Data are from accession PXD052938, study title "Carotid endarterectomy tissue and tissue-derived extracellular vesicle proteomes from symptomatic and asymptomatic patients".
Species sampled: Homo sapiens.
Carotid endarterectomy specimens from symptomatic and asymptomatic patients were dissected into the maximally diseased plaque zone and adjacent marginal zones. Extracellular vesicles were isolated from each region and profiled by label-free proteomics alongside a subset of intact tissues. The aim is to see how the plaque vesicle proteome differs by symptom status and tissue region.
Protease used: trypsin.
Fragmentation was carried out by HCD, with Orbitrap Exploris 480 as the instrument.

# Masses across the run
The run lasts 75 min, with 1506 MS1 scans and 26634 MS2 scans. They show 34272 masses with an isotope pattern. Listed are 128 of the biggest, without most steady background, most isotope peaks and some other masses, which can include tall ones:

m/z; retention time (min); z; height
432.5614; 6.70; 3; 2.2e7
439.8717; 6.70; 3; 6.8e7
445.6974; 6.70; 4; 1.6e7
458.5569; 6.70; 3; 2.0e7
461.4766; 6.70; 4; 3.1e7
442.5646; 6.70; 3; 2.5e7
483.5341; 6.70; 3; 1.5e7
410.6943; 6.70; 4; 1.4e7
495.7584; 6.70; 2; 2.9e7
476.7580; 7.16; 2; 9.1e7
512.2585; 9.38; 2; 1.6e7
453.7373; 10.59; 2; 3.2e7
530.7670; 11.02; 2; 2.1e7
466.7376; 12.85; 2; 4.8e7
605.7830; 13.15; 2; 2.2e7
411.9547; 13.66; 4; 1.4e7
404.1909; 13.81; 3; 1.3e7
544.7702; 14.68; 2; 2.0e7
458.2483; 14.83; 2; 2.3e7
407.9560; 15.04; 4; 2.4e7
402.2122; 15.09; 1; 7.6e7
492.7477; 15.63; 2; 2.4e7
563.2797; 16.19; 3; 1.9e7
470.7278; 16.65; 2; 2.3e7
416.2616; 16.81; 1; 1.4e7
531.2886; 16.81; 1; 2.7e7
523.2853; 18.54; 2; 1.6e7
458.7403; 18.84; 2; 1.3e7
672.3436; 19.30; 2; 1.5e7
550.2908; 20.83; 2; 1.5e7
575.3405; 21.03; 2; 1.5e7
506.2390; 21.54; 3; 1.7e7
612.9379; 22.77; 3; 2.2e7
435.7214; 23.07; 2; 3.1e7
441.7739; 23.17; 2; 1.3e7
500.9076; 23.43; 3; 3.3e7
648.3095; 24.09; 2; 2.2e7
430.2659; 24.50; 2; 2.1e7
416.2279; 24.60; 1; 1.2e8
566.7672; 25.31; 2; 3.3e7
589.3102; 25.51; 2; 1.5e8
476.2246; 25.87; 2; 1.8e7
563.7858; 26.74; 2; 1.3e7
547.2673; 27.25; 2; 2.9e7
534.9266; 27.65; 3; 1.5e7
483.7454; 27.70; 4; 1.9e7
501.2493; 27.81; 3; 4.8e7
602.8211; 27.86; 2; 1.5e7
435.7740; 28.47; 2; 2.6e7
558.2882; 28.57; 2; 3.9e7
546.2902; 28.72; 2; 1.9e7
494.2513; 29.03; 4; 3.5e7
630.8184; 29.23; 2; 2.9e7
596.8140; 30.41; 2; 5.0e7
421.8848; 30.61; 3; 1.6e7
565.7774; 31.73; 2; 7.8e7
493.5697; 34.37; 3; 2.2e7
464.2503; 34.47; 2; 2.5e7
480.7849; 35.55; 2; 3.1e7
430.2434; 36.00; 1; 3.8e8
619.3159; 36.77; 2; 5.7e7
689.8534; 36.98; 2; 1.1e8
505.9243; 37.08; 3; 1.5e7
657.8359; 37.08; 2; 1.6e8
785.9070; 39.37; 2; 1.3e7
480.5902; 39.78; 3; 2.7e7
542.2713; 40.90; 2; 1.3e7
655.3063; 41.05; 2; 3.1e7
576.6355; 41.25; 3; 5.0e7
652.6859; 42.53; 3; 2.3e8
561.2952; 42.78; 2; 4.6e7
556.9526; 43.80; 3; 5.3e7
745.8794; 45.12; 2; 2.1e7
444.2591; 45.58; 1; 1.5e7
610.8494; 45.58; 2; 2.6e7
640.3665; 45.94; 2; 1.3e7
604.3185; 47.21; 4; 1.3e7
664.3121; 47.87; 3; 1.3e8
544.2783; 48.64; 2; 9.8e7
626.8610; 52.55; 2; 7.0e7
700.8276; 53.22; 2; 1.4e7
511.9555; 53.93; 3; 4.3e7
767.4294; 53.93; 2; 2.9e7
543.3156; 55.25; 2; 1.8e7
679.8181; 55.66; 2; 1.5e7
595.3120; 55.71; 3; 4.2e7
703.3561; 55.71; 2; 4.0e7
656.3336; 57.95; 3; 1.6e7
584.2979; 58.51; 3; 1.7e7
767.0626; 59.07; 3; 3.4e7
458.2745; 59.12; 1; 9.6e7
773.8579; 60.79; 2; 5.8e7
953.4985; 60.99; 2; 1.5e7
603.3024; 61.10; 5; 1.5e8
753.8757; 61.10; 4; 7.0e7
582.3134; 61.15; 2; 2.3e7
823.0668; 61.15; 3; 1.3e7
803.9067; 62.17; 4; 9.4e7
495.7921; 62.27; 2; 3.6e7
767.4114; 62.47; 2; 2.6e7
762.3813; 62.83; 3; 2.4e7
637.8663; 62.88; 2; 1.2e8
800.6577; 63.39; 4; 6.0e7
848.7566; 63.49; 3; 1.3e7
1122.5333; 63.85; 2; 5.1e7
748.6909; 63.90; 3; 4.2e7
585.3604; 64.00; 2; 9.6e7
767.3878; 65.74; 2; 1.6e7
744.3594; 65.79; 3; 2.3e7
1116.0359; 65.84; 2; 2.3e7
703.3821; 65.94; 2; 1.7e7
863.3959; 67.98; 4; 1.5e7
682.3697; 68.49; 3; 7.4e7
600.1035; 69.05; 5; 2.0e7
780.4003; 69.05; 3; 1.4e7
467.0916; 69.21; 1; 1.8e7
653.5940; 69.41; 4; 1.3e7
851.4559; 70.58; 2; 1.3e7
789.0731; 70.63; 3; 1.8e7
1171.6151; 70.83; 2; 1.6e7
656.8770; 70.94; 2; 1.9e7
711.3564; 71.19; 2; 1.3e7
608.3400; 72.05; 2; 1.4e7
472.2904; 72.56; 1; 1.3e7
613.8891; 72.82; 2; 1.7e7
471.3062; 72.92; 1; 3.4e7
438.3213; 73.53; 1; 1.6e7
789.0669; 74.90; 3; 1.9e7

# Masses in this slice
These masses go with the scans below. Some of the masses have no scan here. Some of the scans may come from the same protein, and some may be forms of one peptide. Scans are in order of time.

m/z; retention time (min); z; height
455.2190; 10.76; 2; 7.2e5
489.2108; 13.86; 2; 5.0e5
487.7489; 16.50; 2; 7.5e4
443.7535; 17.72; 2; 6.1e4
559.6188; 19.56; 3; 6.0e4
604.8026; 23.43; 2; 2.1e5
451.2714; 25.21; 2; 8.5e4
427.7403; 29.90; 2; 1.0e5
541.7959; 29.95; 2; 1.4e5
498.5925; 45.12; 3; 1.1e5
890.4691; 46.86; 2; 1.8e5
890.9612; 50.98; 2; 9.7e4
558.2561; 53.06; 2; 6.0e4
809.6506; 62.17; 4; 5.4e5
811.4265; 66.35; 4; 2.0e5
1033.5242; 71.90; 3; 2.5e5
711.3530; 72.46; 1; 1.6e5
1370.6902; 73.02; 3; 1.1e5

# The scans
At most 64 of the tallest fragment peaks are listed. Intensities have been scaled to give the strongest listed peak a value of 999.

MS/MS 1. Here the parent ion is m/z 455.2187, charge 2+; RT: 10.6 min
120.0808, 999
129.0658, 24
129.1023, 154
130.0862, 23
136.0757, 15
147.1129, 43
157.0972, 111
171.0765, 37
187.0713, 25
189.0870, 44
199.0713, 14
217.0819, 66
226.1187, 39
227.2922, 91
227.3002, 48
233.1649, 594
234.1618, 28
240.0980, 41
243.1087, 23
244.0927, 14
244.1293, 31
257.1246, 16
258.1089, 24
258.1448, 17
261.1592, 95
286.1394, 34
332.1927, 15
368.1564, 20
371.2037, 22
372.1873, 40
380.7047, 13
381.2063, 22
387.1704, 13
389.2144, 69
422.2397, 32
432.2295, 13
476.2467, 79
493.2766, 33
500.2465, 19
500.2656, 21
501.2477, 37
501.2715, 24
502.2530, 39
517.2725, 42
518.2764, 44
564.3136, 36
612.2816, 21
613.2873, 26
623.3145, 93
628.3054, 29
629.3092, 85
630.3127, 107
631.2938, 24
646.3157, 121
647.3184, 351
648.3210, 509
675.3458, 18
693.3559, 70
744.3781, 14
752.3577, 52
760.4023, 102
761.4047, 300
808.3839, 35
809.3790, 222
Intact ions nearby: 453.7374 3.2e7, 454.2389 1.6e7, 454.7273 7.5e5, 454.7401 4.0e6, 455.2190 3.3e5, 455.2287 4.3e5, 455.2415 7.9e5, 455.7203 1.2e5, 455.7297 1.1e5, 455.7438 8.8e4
Assigned peaks:
120.0808	imm F
129.1023	y_1-H2O
130.0862	y_1-NH3
147.1129	y_1
189.0870	a_2
199.0713	b_2-H2O
217.0819	b_2
258.1448	y_2-NH3
422.2397	y_3
476.2467	y_4-NH3
493.2766	y_4
564.3136	y_5
675.3458	y_6-H2O
693.3559	y_6
808.3839	y_7
Assignment: TDEAAFQK [99%]
Source protein: Protein S100-A4 (S100A4, P26447)
Further peaks fit a co-eluting peptide: VGEFSGANK, charge 2, m/z 454.73; its peaks: b_2 157.0972, b_3 286.1394, y_3 332.1927, y_4 389.2144, y_6 623.3145, y_7 752.3577, y_8 809.3790

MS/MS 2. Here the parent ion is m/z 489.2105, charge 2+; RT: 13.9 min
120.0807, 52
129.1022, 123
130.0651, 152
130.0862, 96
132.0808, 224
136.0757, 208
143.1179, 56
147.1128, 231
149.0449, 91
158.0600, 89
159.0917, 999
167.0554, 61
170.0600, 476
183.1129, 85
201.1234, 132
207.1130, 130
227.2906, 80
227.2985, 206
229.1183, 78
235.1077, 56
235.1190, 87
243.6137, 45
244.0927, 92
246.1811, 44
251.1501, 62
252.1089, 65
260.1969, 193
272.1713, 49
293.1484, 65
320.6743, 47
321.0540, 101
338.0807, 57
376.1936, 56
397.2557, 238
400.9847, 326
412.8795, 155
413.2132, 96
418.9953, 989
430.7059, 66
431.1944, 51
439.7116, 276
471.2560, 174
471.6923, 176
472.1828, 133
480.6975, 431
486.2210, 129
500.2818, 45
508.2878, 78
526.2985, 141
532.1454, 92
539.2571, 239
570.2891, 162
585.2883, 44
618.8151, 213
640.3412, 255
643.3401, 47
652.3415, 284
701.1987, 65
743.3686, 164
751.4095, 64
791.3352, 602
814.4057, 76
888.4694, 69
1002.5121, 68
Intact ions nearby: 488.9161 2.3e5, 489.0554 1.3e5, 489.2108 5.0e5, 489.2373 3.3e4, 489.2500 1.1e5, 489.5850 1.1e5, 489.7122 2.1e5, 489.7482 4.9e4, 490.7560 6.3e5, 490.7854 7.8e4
Assigned peaks:
129.1022	y_1-H2O
130.0862	y_1-NH3
147.1128	y_1
159.0917	imm W
260.1969	y_2
320.6743	y_5++
338.0807	b_2
397.2557	y_3
480.6975	prec-NH3++
508.2878	y_4-H2O
526.2985	y_4
532.1454	internal-C[Trioxidation]NEH
640.3412	y_5
701.1987	b_5-NH3
791.3352	y_6
Assignment: WC[Trioxidation]NEHLK [90%]
Source protein: Filamin-A (FLNA, P21333) (or a close relative)

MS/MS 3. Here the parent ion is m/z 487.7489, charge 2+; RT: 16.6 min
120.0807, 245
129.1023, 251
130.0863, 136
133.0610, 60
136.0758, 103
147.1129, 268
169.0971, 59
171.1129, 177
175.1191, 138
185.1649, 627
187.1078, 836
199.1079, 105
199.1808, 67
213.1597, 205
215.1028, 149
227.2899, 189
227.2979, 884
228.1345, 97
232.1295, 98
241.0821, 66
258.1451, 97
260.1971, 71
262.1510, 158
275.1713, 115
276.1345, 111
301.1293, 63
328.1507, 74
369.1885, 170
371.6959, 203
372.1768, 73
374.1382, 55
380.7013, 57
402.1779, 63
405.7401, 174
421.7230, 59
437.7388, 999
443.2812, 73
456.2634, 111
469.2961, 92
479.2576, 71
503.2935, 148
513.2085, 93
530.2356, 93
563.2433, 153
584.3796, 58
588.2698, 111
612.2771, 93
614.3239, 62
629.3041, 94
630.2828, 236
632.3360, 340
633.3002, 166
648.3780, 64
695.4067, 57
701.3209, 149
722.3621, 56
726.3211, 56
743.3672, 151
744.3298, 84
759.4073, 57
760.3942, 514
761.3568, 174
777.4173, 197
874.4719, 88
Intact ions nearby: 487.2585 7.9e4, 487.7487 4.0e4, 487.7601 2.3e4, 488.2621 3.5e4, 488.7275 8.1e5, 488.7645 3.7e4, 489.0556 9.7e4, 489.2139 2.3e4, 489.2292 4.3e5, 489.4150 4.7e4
Assigned peaks:
175.1191	y_1
187.1078	a_2
215.1028	b_2
262.1510	y_2
371.6959	y_6-H2O++
380.7013	y_6++
421.7230	y_7-NH3++
503.2935	y_4
614.3239	y_5-H2O
632.3360	y_5
743.3672	y_6-NH3
760.3942	y_6
Assignment: DVQEQLSR [99%]
Source protein: Rho-associated protein kinase 2 (ROCK2, O75116)

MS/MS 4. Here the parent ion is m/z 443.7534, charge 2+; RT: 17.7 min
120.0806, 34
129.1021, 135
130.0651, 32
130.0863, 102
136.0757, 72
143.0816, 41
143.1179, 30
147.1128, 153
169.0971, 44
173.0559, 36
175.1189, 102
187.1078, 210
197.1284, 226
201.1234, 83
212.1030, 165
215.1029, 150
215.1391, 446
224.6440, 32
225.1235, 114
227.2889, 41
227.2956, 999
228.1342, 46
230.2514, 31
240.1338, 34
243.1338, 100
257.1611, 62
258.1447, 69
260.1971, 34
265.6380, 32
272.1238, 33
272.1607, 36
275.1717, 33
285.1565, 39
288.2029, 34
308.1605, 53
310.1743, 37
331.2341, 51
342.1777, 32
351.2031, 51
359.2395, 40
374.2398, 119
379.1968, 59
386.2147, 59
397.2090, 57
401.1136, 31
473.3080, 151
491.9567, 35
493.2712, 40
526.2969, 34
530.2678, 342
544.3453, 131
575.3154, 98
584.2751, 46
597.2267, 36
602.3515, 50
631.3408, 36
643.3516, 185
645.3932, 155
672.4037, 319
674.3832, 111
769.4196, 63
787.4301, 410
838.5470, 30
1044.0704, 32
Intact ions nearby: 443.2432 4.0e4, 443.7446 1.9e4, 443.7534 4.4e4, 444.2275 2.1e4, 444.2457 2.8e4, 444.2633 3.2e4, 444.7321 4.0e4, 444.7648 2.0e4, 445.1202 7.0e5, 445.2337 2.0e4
Assigned peaks:
129.1021	y_1-H2O
130.0863	y_1-NH3
147.1128	y_1
187.1078	a_2
215.1029	b_2
260.1971	y_2
272.1238	b_3
285.1565	internal-ANV
331.2341	y_3
342.1777	internal-GANV
544.3453	y_5
672.4037	y_7
769.4196	y_8-H2O
787.4301	y_8
Assignment: VDGANVALK [99%]
Source protein: Protein transport protein Sec31A (SEC31A, O94979)

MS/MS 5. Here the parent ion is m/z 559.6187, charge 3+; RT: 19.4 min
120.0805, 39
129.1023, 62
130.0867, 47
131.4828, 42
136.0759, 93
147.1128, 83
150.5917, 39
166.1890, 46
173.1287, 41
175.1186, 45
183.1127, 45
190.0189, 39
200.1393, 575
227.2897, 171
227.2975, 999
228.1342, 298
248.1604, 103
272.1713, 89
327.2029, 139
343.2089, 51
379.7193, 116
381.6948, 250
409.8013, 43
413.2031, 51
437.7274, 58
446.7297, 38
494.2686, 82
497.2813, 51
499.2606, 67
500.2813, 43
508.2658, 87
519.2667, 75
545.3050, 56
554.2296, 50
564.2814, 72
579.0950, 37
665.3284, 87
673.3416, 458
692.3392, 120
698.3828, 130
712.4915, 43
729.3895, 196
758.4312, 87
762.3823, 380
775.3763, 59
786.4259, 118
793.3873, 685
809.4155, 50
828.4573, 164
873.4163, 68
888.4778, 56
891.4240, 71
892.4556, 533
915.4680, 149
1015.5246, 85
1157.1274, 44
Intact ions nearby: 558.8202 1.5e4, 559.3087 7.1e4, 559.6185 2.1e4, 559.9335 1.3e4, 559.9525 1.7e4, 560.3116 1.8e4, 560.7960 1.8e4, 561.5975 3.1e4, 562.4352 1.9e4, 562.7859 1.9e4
Assigned peaks:
129.1023	y_1-H2O
130.0867	y_1-NH3
136.0759	imm Y
147.1128	y_1
381.6948	y_7++
500.2813	y_5-CH4SO
519.2667	b_5
564.2814	y_5
665.3284	y_6
673.3416	b_7
698.3828	y_7-CH4SO
758.4312	a_8
762.3823	y_7
786.4259	b_8
873.4163	y_8-H2O
891.4240	y_8
915.4680	b_9
Assignment: ARAYGPGIEPTGNM[Oxidation]VK [90%]
Source protein: Filamin-A (FLNA, P21333)

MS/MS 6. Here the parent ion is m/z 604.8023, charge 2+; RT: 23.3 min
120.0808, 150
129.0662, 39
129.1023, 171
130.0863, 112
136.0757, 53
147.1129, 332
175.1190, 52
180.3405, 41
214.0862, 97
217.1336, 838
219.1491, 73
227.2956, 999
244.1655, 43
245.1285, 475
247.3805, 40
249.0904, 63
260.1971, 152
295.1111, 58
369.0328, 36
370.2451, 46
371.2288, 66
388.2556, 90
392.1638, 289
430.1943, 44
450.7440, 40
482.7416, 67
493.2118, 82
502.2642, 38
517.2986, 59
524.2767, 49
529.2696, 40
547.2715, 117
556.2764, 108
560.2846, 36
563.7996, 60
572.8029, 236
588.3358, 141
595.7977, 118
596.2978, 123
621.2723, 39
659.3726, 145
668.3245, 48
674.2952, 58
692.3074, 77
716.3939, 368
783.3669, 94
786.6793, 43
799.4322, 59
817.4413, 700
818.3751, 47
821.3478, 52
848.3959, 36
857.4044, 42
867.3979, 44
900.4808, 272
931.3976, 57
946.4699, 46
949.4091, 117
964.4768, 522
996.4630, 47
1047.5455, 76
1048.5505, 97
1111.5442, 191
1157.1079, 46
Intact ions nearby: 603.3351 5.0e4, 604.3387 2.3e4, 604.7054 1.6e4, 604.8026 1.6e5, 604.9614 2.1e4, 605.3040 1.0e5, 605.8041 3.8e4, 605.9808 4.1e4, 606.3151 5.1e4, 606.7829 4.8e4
Assigned peaks:
120.0808	imm F
129.0662	internal-GA
129.1023	y_1-H2O
130.0863	y_1-NH3
147.1129	y_1
217.1336	a_2
245.1285	b_2
249.0904	internal-M[Oxidation]T
260.1971	y_2
295.1111	internal-FM[Oxidation]
370.2451	y_3-H2O
371.2288	y_3-NH3
388.2556	y_3
392.1638	b_3
450.7440	y_9-CH4SO++
482.7416	y_9++
493.2118	b_4
517.2986	y_4
524.2767	y_10-CH4SO++
547.2715	y_10-H2O++
556.2764	y_10++
572.8029	prec-CH4SO++
588.3358	y_5
595.7977	prec-H2O++
596.2978	prec-H2O++ M+1
621.2723	b_6
659.3726	y_6
674.2952	b_7-H2O
692.3074	b_7
716.3939	y_7
799.4322	y_8-H2O
817.4413	y_8
821.3478	b_8
900.4808	y_9-CH4SO
931.3976	b_9-H2O
946.4699	y_9-H2O
949.4091	b_9
964.4768	y_9
1047.5455	y_10-CH4SO
1048.5505	y_10-CH4SO M+1
1111.5442	y_10
Assignment: PFM[Oxidation]TGAAEQIK [99%]
Source protein: Translationally-controlled tumor protein (TPT1, P13693) (or a close relative)

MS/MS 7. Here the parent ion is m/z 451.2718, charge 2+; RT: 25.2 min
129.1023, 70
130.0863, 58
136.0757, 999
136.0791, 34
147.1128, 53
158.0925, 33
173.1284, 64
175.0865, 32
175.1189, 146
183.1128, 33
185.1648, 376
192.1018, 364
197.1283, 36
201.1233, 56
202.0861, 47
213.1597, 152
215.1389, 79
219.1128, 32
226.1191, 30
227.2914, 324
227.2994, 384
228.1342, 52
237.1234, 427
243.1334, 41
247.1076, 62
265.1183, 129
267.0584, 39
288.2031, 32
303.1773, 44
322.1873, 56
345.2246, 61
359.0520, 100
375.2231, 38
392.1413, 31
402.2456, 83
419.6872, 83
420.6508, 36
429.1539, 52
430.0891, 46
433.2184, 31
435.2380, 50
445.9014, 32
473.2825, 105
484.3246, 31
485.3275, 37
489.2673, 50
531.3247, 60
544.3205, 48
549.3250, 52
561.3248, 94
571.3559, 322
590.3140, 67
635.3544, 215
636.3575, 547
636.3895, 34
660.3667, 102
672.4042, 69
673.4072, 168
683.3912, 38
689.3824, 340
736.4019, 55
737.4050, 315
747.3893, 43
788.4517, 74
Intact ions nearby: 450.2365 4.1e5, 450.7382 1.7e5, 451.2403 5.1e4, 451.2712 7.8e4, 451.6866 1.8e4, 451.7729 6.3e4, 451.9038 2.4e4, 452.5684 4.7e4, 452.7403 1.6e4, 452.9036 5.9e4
Assigned peaks:
129.1023	y_1-H2O
130.0863	y_1-NH3
147.1128	y_1
185.1648	a_2
213.1597	b_2
375.2231	y_3
489.2673	y_4
590.3140	y_5
689.3824	y_6
788.4517	y_7
Assignment: LVVTNLDK [99%]
Source protein: Nck-associated protein 1 (NCKAP1, Q9Y2A7)

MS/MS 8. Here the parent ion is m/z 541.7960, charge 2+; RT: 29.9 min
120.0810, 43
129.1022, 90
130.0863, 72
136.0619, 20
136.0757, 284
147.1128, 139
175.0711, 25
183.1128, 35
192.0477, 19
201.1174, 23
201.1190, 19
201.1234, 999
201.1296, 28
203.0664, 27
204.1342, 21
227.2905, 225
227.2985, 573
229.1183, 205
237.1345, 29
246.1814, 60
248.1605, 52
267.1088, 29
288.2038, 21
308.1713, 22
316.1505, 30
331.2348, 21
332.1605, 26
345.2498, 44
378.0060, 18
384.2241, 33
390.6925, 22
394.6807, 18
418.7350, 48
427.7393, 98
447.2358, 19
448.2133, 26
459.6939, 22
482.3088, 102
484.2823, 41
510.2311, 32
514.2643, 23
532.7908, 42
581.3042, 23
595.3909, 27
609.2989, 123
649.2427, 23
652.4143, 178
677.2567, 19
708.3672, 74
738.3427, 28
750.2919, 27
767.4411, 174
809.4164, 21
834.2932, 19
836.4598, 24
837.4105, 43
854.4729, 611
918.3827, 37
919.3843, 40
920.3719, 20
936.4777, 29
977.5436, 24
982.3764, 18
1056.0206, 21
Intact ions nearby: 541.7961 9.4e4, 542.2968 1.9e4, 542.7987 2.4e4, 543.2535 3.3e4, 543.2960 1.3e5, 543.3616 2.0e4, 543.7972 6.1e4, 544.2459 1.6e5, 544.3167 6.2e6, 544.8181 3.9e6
Assigned peaks:
129.1022	y_1-H2O
130.0863	y_1-NH3
147.1128	y_1
175.0711	internal-SD-CO
201.1234	a_2
203.0664	internal-SD
229.1183	b_2
237.1345	internal-HV
246.1814	y_2
308.1713	internal-GIH
316.1505	b_3
345.2498	y_3
384.2241	y_7++
418.7350	y_8-H2O++
427.7393	y_8++
482.3088	y_4
484.2823	y_9++
532.7908	prec-H2O++
595.3909	y_5
652.4143	y_6
738.3427	b_7
767.4411	y_7
809.4164	a_8
836.4598	y_8-H2O
837.4105	b_8
854.4729	y_8
936.4777	b_9
Assignment: DLSDGIHVVK [99%]
Source protein: Cytoskeleton-associated protein 4 (CKAP4, Q07065)

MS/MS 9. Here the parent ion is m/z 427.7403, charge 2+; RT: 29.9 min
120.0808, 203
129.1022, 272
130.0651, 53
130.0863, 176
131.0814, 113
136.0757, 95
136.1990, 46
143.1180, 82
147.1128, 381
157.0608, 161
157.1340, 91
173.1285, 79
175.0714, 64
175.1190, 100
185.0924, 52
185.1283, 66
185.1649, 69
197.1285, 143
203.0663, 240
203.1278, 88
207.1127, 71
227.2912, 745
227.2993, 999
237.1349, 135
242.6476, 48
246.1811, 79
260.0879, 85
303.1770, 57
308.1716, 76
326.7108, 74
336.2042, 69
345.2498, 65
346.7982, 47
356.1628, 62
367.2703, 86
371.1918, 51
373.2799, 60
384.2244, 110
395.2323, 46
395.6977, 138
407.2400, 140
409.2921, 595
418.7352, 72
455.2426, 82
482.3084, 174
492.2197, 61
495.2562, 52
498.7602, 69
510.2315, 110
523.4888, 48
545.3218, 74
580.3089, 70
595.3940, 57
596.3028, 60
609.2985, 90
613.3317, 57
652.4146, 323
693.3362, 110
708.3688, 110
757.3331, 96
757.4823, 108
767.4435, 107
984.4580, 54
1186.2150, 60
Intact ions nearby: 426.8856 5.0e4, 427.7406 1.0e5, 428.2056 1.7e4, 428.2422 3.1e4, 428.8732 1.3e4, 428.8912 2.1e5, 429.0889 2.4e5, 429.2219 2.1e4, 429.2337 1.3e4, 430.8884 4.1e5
Against scan 8, the neutral mass is about 228.11 Da lighter. Shared peaks include scan 8's y_1, y_2, y_3, y_4, y_5, y_6, y_7 and y_7++. Shifted by that mass: that scan's b_7 to 510.2315 (b_5 here), b_8 to 609.2985 (b_6 here), b_9 to 708.3688 (b_7 here).
Assigned peaks:
129.1022	y_1-H2O
130.0863	y_1-NH3
147.1128	y_1
175.0714	a_2
203.0663	b_2
246.1811	y_2
260.0879	b_3
308.1716	internal-GIH
326.7108	y_6++
336.2042	internal-HVV
345.2498	y_3
384.2244	y_7++
407.2400	internal-GIHV
418.7352	prec-H2O++
482.3084	y_4
492.2197	b_5-H2O
510.2315	b_5
595.3940	y_5
609.2985	b_6
652.4146	y_6
708.3688	b_7
767.4435	y_7
Assignment: SDGIHVVK [99%]
Source protein: Cytoskeleton-associated protein 4 (CKAP4, Q07065)

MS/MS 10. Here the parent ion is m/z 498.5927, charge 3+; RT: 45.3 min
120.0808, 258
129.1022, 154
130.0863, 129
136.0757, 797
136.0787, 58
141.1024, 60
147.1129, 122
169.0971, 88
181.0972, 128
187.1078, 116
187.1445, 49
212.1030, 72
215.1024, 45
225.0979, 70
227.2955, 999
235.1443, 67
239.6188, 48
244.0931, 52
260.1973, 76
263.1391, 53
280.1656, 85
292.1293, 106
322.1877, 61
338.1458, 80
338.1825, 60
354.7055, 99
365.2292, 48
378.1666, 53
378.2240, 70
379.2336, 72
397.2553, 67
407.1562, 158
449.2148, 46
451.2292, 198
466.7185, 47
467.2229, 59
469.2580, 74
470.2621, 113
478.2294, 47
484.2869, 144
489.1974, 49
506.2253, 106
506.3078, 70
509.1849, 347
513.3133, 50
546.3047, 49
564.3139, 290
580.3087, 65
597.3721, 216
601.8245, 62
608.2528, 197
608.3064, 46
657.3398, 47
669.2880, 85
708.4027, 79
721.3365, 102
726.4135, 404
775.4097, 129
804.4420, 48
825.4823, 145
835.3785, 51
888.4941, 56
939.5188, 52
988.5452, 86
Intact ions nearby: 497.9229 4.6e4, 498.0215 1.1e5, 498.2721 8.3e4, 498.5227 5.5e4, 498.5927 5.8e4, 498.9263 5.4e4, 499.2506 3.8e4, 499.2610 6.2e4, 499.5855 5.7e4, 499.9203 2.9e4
Assigned peaks:
129.1022	y_1-H2O
130.0863	y_1-NH3
136.0757	imm Y
147.1129	y_1
260.1973	y_2
292.1293	b_2
338.1825	internal-LSH
354.7055	y_6-H2O++
378.1666	internal-DVY
397.2553	y_3
407.1562	b_3
467.2229	internal-ELSH
478.2294	a_4
484.2869	y_4
489.1974	b_4-NH3
506.2253	b_4
597.3721	y_5
601.8245	y_10++
657.3398	y_11-NH3++
669.2880	b_5
708.4027	y_6-H2O
726.4135	y_6
825.4823	y_7
988.5452	y_8
Assignment: YQDVYVELSHIK [99%]
Source protein: TRIO and F-actin-binding protein (TRIOBP, Q9H2D6)

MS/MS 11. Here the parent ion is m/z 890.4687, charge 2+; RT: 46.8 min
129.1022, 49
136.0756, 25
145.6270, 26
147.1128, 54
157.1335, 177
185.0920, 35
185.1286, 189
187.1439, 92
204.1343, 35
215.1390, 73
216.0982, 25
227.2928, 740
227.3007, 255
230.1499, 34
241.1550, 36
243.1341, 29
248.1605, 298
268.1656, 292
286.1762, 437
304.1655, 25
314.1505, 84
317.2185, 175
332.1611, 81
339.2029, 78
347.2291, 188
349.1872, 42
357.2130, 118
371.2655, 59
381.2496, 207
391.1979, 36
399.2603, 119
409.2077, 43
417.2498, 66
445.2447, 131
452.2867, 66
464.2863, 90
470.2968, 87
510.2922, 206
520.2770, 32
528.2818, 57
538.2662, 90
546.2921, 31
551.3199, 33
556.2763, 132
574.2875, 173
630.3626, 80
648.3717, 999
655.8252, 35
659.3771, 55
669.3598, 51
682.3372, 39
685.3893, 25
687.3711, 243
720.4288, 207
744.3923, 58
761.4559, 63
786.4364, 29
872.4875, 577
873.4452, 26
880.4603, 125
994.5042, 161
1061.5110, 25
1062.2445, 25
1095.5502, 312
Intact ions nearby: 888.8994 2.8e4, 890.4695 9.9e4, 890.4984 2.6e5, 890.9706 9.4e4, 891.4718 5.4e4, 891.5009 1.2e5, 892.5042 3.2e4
Assigned peaks:
129.1022	y_1-H2O
136.0756	imm Y
147.1128	y_1
157.1335	a_2
185.1286	b_2
230.1499	y_2-H2O
248.1605	y_2
268.1656	b_3-H2O
286.1762	b_3
347.2291	y_3
371.2655	a_4
381.2496	b_4-H2O
399.2603	b_4
452.2867	b_5-H2O
470.2968	b_5
510.2922	y_4
655.8252	y_11++
682.3372	y_12-H2O++
685.3893	b_7
720.4288	y_6
786.4364	b_8
880.4603	y_7
994.5042	y_8
1095.5502	y_9
Assignment: AITIASQTNC[Carbamidomethyl]PLYVTK [99%]
Source protein: Dihydropyrimidinase-related protein 3 (DPYSL3, Q14195)

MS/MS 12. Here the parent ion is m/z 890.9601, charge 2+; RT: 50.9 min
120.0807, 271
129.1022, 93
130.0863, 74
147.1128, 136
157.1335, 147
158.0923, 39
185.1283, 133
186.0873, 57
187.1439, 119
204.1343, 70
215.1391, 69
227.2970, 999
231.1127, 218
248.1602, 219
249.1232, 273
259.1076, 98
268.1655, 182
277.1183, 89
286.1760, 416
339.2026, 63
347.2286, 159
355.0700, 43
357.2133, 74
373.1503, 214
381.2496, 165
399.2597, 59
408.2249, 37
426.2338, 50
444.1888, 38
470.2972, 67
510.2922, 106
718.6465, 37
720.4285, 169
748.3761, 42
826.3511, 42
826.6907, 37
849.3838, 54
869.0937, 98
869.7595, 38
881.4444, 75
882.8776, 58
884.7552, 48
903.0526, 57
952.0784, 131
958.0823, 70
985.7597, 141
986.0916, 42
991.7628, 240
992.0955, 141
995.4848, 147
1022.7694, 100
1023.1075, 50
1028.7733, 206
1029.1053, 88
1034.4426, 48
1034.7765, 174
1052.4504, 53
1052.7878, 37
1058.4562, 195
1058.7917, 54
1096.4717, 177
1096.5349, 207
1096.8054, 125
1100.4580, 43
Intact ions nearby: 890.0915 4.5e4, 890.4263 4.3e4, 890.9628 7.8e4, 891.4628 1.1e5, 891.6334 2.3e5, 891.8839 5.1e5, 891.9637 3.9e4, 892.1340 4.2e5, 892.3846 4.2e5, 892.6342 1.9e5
Compared with scan 11, the neutral mass is about 0.98 Da heavier. Shared peaks include scan 11's b_3, b_4, b_5, y_1, y_2, y_3, y_4 and y_6. Moved by the same mass: scan 11's y_8 to 995.4848, y_9 to 1096.5349.
Assigned peaks:
129.1022	y_1-H2O
130.0863	y_1-NH3
147.1128	y_1
157.1335	a_2
185.1283	b_2
248.1602	y_2
268.1655	b_3-H2O
286.1760	b_3
347.2286	y_3
381.2496	b_4-H2O
399.2597	b_4
470.2972	b_5
510.2922	y_4
720.4285	y_6
748.3761	y_13++
995.4848	y_8
1096.5349	y_9
Assignment: AITIASQTN[Deamidated]C[Carbamidomethyl]PLYVTK [98%]
Source protein: Dihydropyrimidinase-related protein 3 (DPYSL3, Q14195)

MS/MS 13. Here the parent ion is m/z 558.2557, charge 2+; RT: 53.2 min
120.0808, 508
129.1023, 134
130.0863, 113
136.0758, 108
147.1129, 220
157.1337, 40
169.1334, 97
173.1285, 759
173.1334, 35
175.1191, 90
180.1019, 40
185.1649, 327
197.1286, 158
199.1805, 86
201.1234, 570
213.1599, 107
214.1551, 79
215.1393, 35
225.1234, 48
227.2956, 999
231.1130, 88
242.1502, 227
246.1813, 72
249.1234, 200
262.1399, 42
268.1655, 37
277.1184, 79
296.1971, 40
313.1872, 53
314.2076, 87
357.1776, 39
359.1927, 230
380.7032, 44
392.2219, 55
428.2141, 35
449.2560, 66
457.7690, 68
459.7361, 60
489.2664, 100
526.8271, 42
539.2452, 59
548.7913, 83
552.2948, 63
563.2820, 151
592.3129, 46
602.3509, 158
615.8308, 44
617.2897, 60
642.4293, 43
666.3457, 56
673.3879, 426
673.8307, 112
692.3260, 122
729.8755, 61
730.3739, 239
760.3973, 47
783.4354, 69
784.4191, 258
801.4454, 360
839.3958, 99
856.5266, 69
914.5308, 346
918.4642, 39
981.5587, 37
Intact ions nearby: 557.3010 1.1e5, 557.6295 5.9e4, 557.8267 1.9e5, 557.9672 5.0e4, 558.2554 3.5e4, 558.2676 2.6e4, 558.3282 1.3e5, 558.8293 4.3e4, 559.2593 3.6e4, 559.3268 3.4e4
Assigned peaks:
120.0808	imm F
129.1023	y_1-H2O
130.0863	y_1-NH3
147.1129	y_1
249.1234	a_2
262.1399	y_2
277.1184	b_2
359.1927	y_3
563.2820	y_5
692.3260	y_6
839.3958	y_7
Assignment: EFFEGFPDK [90%]
Source protein: Protein S100-A4 (S100A4, P26447)

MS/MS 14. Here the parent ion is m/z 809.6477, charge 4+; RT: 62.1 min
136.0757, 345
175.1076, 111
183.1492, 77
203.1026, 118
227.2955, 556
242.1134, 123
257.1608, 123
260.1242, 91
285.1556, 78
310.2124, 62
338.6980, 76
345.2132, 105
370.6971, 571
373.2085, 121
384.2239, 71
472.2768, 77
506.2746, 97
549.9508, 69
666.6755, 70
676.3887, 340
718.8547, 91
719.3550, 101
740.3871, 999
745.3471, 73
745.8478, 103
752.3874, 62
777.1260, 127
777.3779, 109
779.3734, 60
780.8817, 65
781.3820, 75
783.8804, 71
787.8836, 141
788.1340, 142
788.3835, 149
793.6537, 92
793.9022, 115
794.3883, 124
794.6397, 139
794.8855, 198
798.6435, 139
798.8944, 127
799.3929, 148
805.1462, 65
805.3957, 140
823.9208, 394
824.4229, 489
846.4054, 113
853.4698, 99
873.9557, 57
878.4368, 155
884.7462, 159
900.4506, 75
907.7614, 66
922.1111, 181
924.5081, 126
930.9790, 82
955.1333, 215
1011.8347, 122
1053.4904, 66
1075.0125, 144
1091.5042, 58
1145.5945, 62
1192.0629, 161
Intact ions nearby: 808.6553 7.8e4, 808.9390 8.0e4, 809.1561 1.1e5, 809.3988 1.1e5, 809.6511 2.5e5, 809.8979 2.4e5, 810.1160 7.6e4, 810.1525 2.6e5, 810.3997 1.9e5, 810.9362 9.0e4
Assigned peaks:
370.6971	y_6++
740.3871	y_6
805.1462	prec-H2O++++
805.3957	prec-NH3++++
853.4698	y_7
1192.0629	b_20++
Assignment: QARNLITDIC[Carbamidomethyl]TEQC[Carbamidomethyl]TLSDQLLPKHC[Carbamidomethyl]AK with a sodium ion in place of a proton (+21.982 Da) (unlocalised) [30%]
Source protein: Nck-associated protein 1 (NCKAP1, Q9Y2A7), if the peptide is right

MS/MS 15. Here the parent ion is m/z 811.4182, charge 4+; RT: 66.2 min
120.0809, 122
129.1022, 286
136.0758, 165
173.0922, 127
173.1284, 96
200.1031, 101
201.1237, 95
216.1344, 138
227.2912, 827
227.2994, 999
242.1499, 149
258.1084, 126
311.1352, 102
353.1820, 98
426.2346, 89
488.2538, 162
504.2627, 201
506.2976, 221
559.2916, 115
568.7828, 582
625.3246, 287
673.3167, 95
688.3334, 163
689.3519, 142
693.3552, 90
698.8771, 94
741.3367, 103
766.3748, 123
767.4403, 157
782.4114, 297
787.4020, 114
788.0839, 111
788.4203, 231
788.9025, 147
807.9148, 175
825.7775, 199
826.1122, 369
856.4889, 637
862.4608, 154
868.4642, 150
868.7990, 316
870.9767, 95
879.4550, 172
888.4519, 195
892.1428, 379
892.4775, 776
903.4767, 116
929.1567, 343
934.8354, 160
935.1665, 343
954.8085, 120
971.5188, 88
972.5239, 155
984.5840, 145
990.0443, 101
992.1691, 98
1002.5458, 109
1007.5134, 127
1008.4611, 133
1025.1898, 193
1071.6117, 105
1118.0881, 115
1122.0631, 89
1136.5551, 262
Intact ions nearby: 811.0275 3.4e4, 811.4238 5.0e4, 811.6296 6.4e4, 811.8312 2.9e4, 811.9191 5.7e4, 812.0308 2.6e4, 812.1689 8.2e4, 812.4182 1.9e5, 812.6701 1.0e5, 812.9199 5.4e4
Assigned peaks:
129.1022	y_1-H2O
136.0758	imm Y
488.2538	y_4
506.2976	b_4
559.2916	y_5
688.3334	y_6
693.3552	y_13++
698.8771	b_13++
787.4020	y_7
856.4889	b_8
888.4519	y_8
971.5188	b_9
Assignment: KYTLPPGVDPTQVSSSLSPEGTLTVEAPM[Oxidation]PK [90%]
Source protein: Heat shock protein beta-1 (HSPB1, P04792)
Further peaks fit a co-eluting peptide: KLHEEEIQELQAQIQEQHVQIDVDVSKPDLTAALR, charge 5, m/z 811.03; its peaks: b_6 766.3748, b_7 879.4550, y_9 984.5840, b_8 1007.5134, y_10 1071.6117, b_9 1136.5551

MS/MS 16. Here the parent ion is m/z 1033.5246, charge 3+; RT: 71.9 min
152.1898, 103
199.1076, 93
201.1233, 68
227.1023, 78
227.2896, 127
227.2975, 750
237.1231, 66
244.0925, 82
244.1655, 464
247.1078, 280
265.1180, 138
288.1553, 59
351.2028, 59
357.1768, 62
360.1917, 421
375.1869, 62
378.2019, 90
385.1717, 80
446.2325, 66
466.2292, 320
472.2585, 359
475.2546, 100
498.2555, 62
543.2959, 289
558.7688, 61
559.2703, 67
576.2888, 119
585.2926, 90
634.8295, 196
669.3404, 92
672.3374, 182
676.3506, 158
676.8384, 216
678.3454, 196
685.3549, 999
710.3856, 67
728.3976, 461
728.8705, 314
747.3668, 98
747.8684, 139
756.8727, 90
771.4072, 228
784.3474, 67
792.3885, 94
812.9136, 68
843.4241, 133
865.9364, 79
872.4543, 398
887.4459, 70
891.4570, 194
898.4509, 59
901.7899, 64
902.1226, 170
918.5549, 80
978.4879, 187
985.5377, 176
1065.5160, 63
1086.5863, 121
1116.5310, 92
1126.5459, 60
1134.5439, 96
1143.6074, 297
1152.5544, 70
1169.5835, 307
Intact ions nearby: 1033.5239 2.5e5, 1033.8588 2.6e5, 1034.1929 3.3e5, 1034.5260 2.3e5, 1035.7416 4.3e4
Assigned peaks:
199.1076	internal-PT
201.1233	internal-SL
227.1023	internal-PE
237.1231	a_2
244.1655	y_2
247.1078	b_2-H2O
265.1180	b_2
288.1553	internal-SSL
351.2028	internal-PPGV
360.1917	b_3-H2O
375.1869	internal-SSSL
378.2019	b_3
385.1717	internal-PEGT
466.2292	internal-PPGVD
472.2585	y_4
475.2546	b_4
498.2555	internal-PEGTL
543.2959	y_5
672.3374	y_6
676.3506	y_13-H2O++
676.8384	y_13-NH3++
685.3549	y_13++
710.3856	b_7-H2O
728.3976	b_7
728.8705	y_14++
771.4072	y_7
843.4241	b_8
872.4543	y_8
985.5377	y_9
1086.5863	y_10
1143.6074	y_11
1152.5544	b_11-NH3
1169.5835	b_11
Assignment: YTLPPGVDPTQVSSSLSPEGTLTVEAPMPK [99%]
Source protein: Heat shock protein beta-1 (HSPB1, P04792)

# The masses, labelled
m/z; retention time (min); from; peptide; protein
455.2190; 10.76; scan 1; TDEAAFQK; S100A4
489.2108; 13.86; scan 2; WC[Trioxidation]NEHLK; FLNA (or a close relative)
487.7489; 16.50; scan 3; DVQEQLSR; ROCK2
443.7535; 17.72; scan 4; VDGANVALK; SEC31A
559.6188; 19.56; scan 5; ARAYGPGIEPTGNM[Oxidation]VK; FLNA
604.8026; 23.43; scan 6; PFM[Oxidation]TGAAEQIK; TPT1 (or a close relative)
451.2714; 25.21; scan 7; LVVTNLDK; NCKAP1
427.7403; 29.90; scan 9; SDGIHVVK; CKAP4
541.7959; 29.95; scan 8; DLSDGIHVVK; CKAP4
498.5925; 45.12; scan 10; YQDVYVELSHIK; TRIOBP
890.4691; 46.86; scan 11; AITIASQTNC[Carbamidomethyl]PLYVTK; DPYSL3
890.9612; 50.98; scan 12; AITIASQTN[Deamidated]C[Carbamidomethyl]PLYVTK; DPYSL3
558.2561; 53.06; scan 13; EFFEGFPDK; S100A4
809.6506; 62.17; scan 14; QARNLITDIC[Carbamidomethyl]TEQC[Carbamidomethyl]TLSDQLLPKHC[Carbamidomethyl]AK with a sodium ion in place of a proton (+21.982 Da) (unlocalised) (only a guess); NCKAP1, if the peptide is right
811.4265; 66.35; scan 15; KYTLPPGVDPTQVSSSLSPEGTLTVEAPM[Oxidation]PK; HSPB1
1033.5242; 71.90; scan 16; YTLPPGVDPTQVSSSLSPEGTLTVEAPMPK; HSPB1
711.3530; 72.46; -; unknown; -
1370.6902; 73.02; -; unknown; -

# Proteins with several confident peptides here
- Scans 1 and 13: 2 peptides of Protein S100-A4 (S100A4, P26447). These scans cover residues 50-57 and 88-96 of its 101 residues.
- Scans 2 and 5: 2 peptides of Filamin-A (FLNA, P21333). These scans cover residues 52-58 and 284-299 of its 2647 residues. 1 of the peptides could also come from a close relative.
- Scans 8 and 9: 2 peptides of Cytoskeleton-associated protein 4 (CKAP4, Q07065). These scans cover residues 214-223 of its 602 residues.
- Scans 15 and 16: 2 peptides of Heat shock protein beta-1 (HSPB1, P04792). These scans cover residues 141-171 of its 205 residues.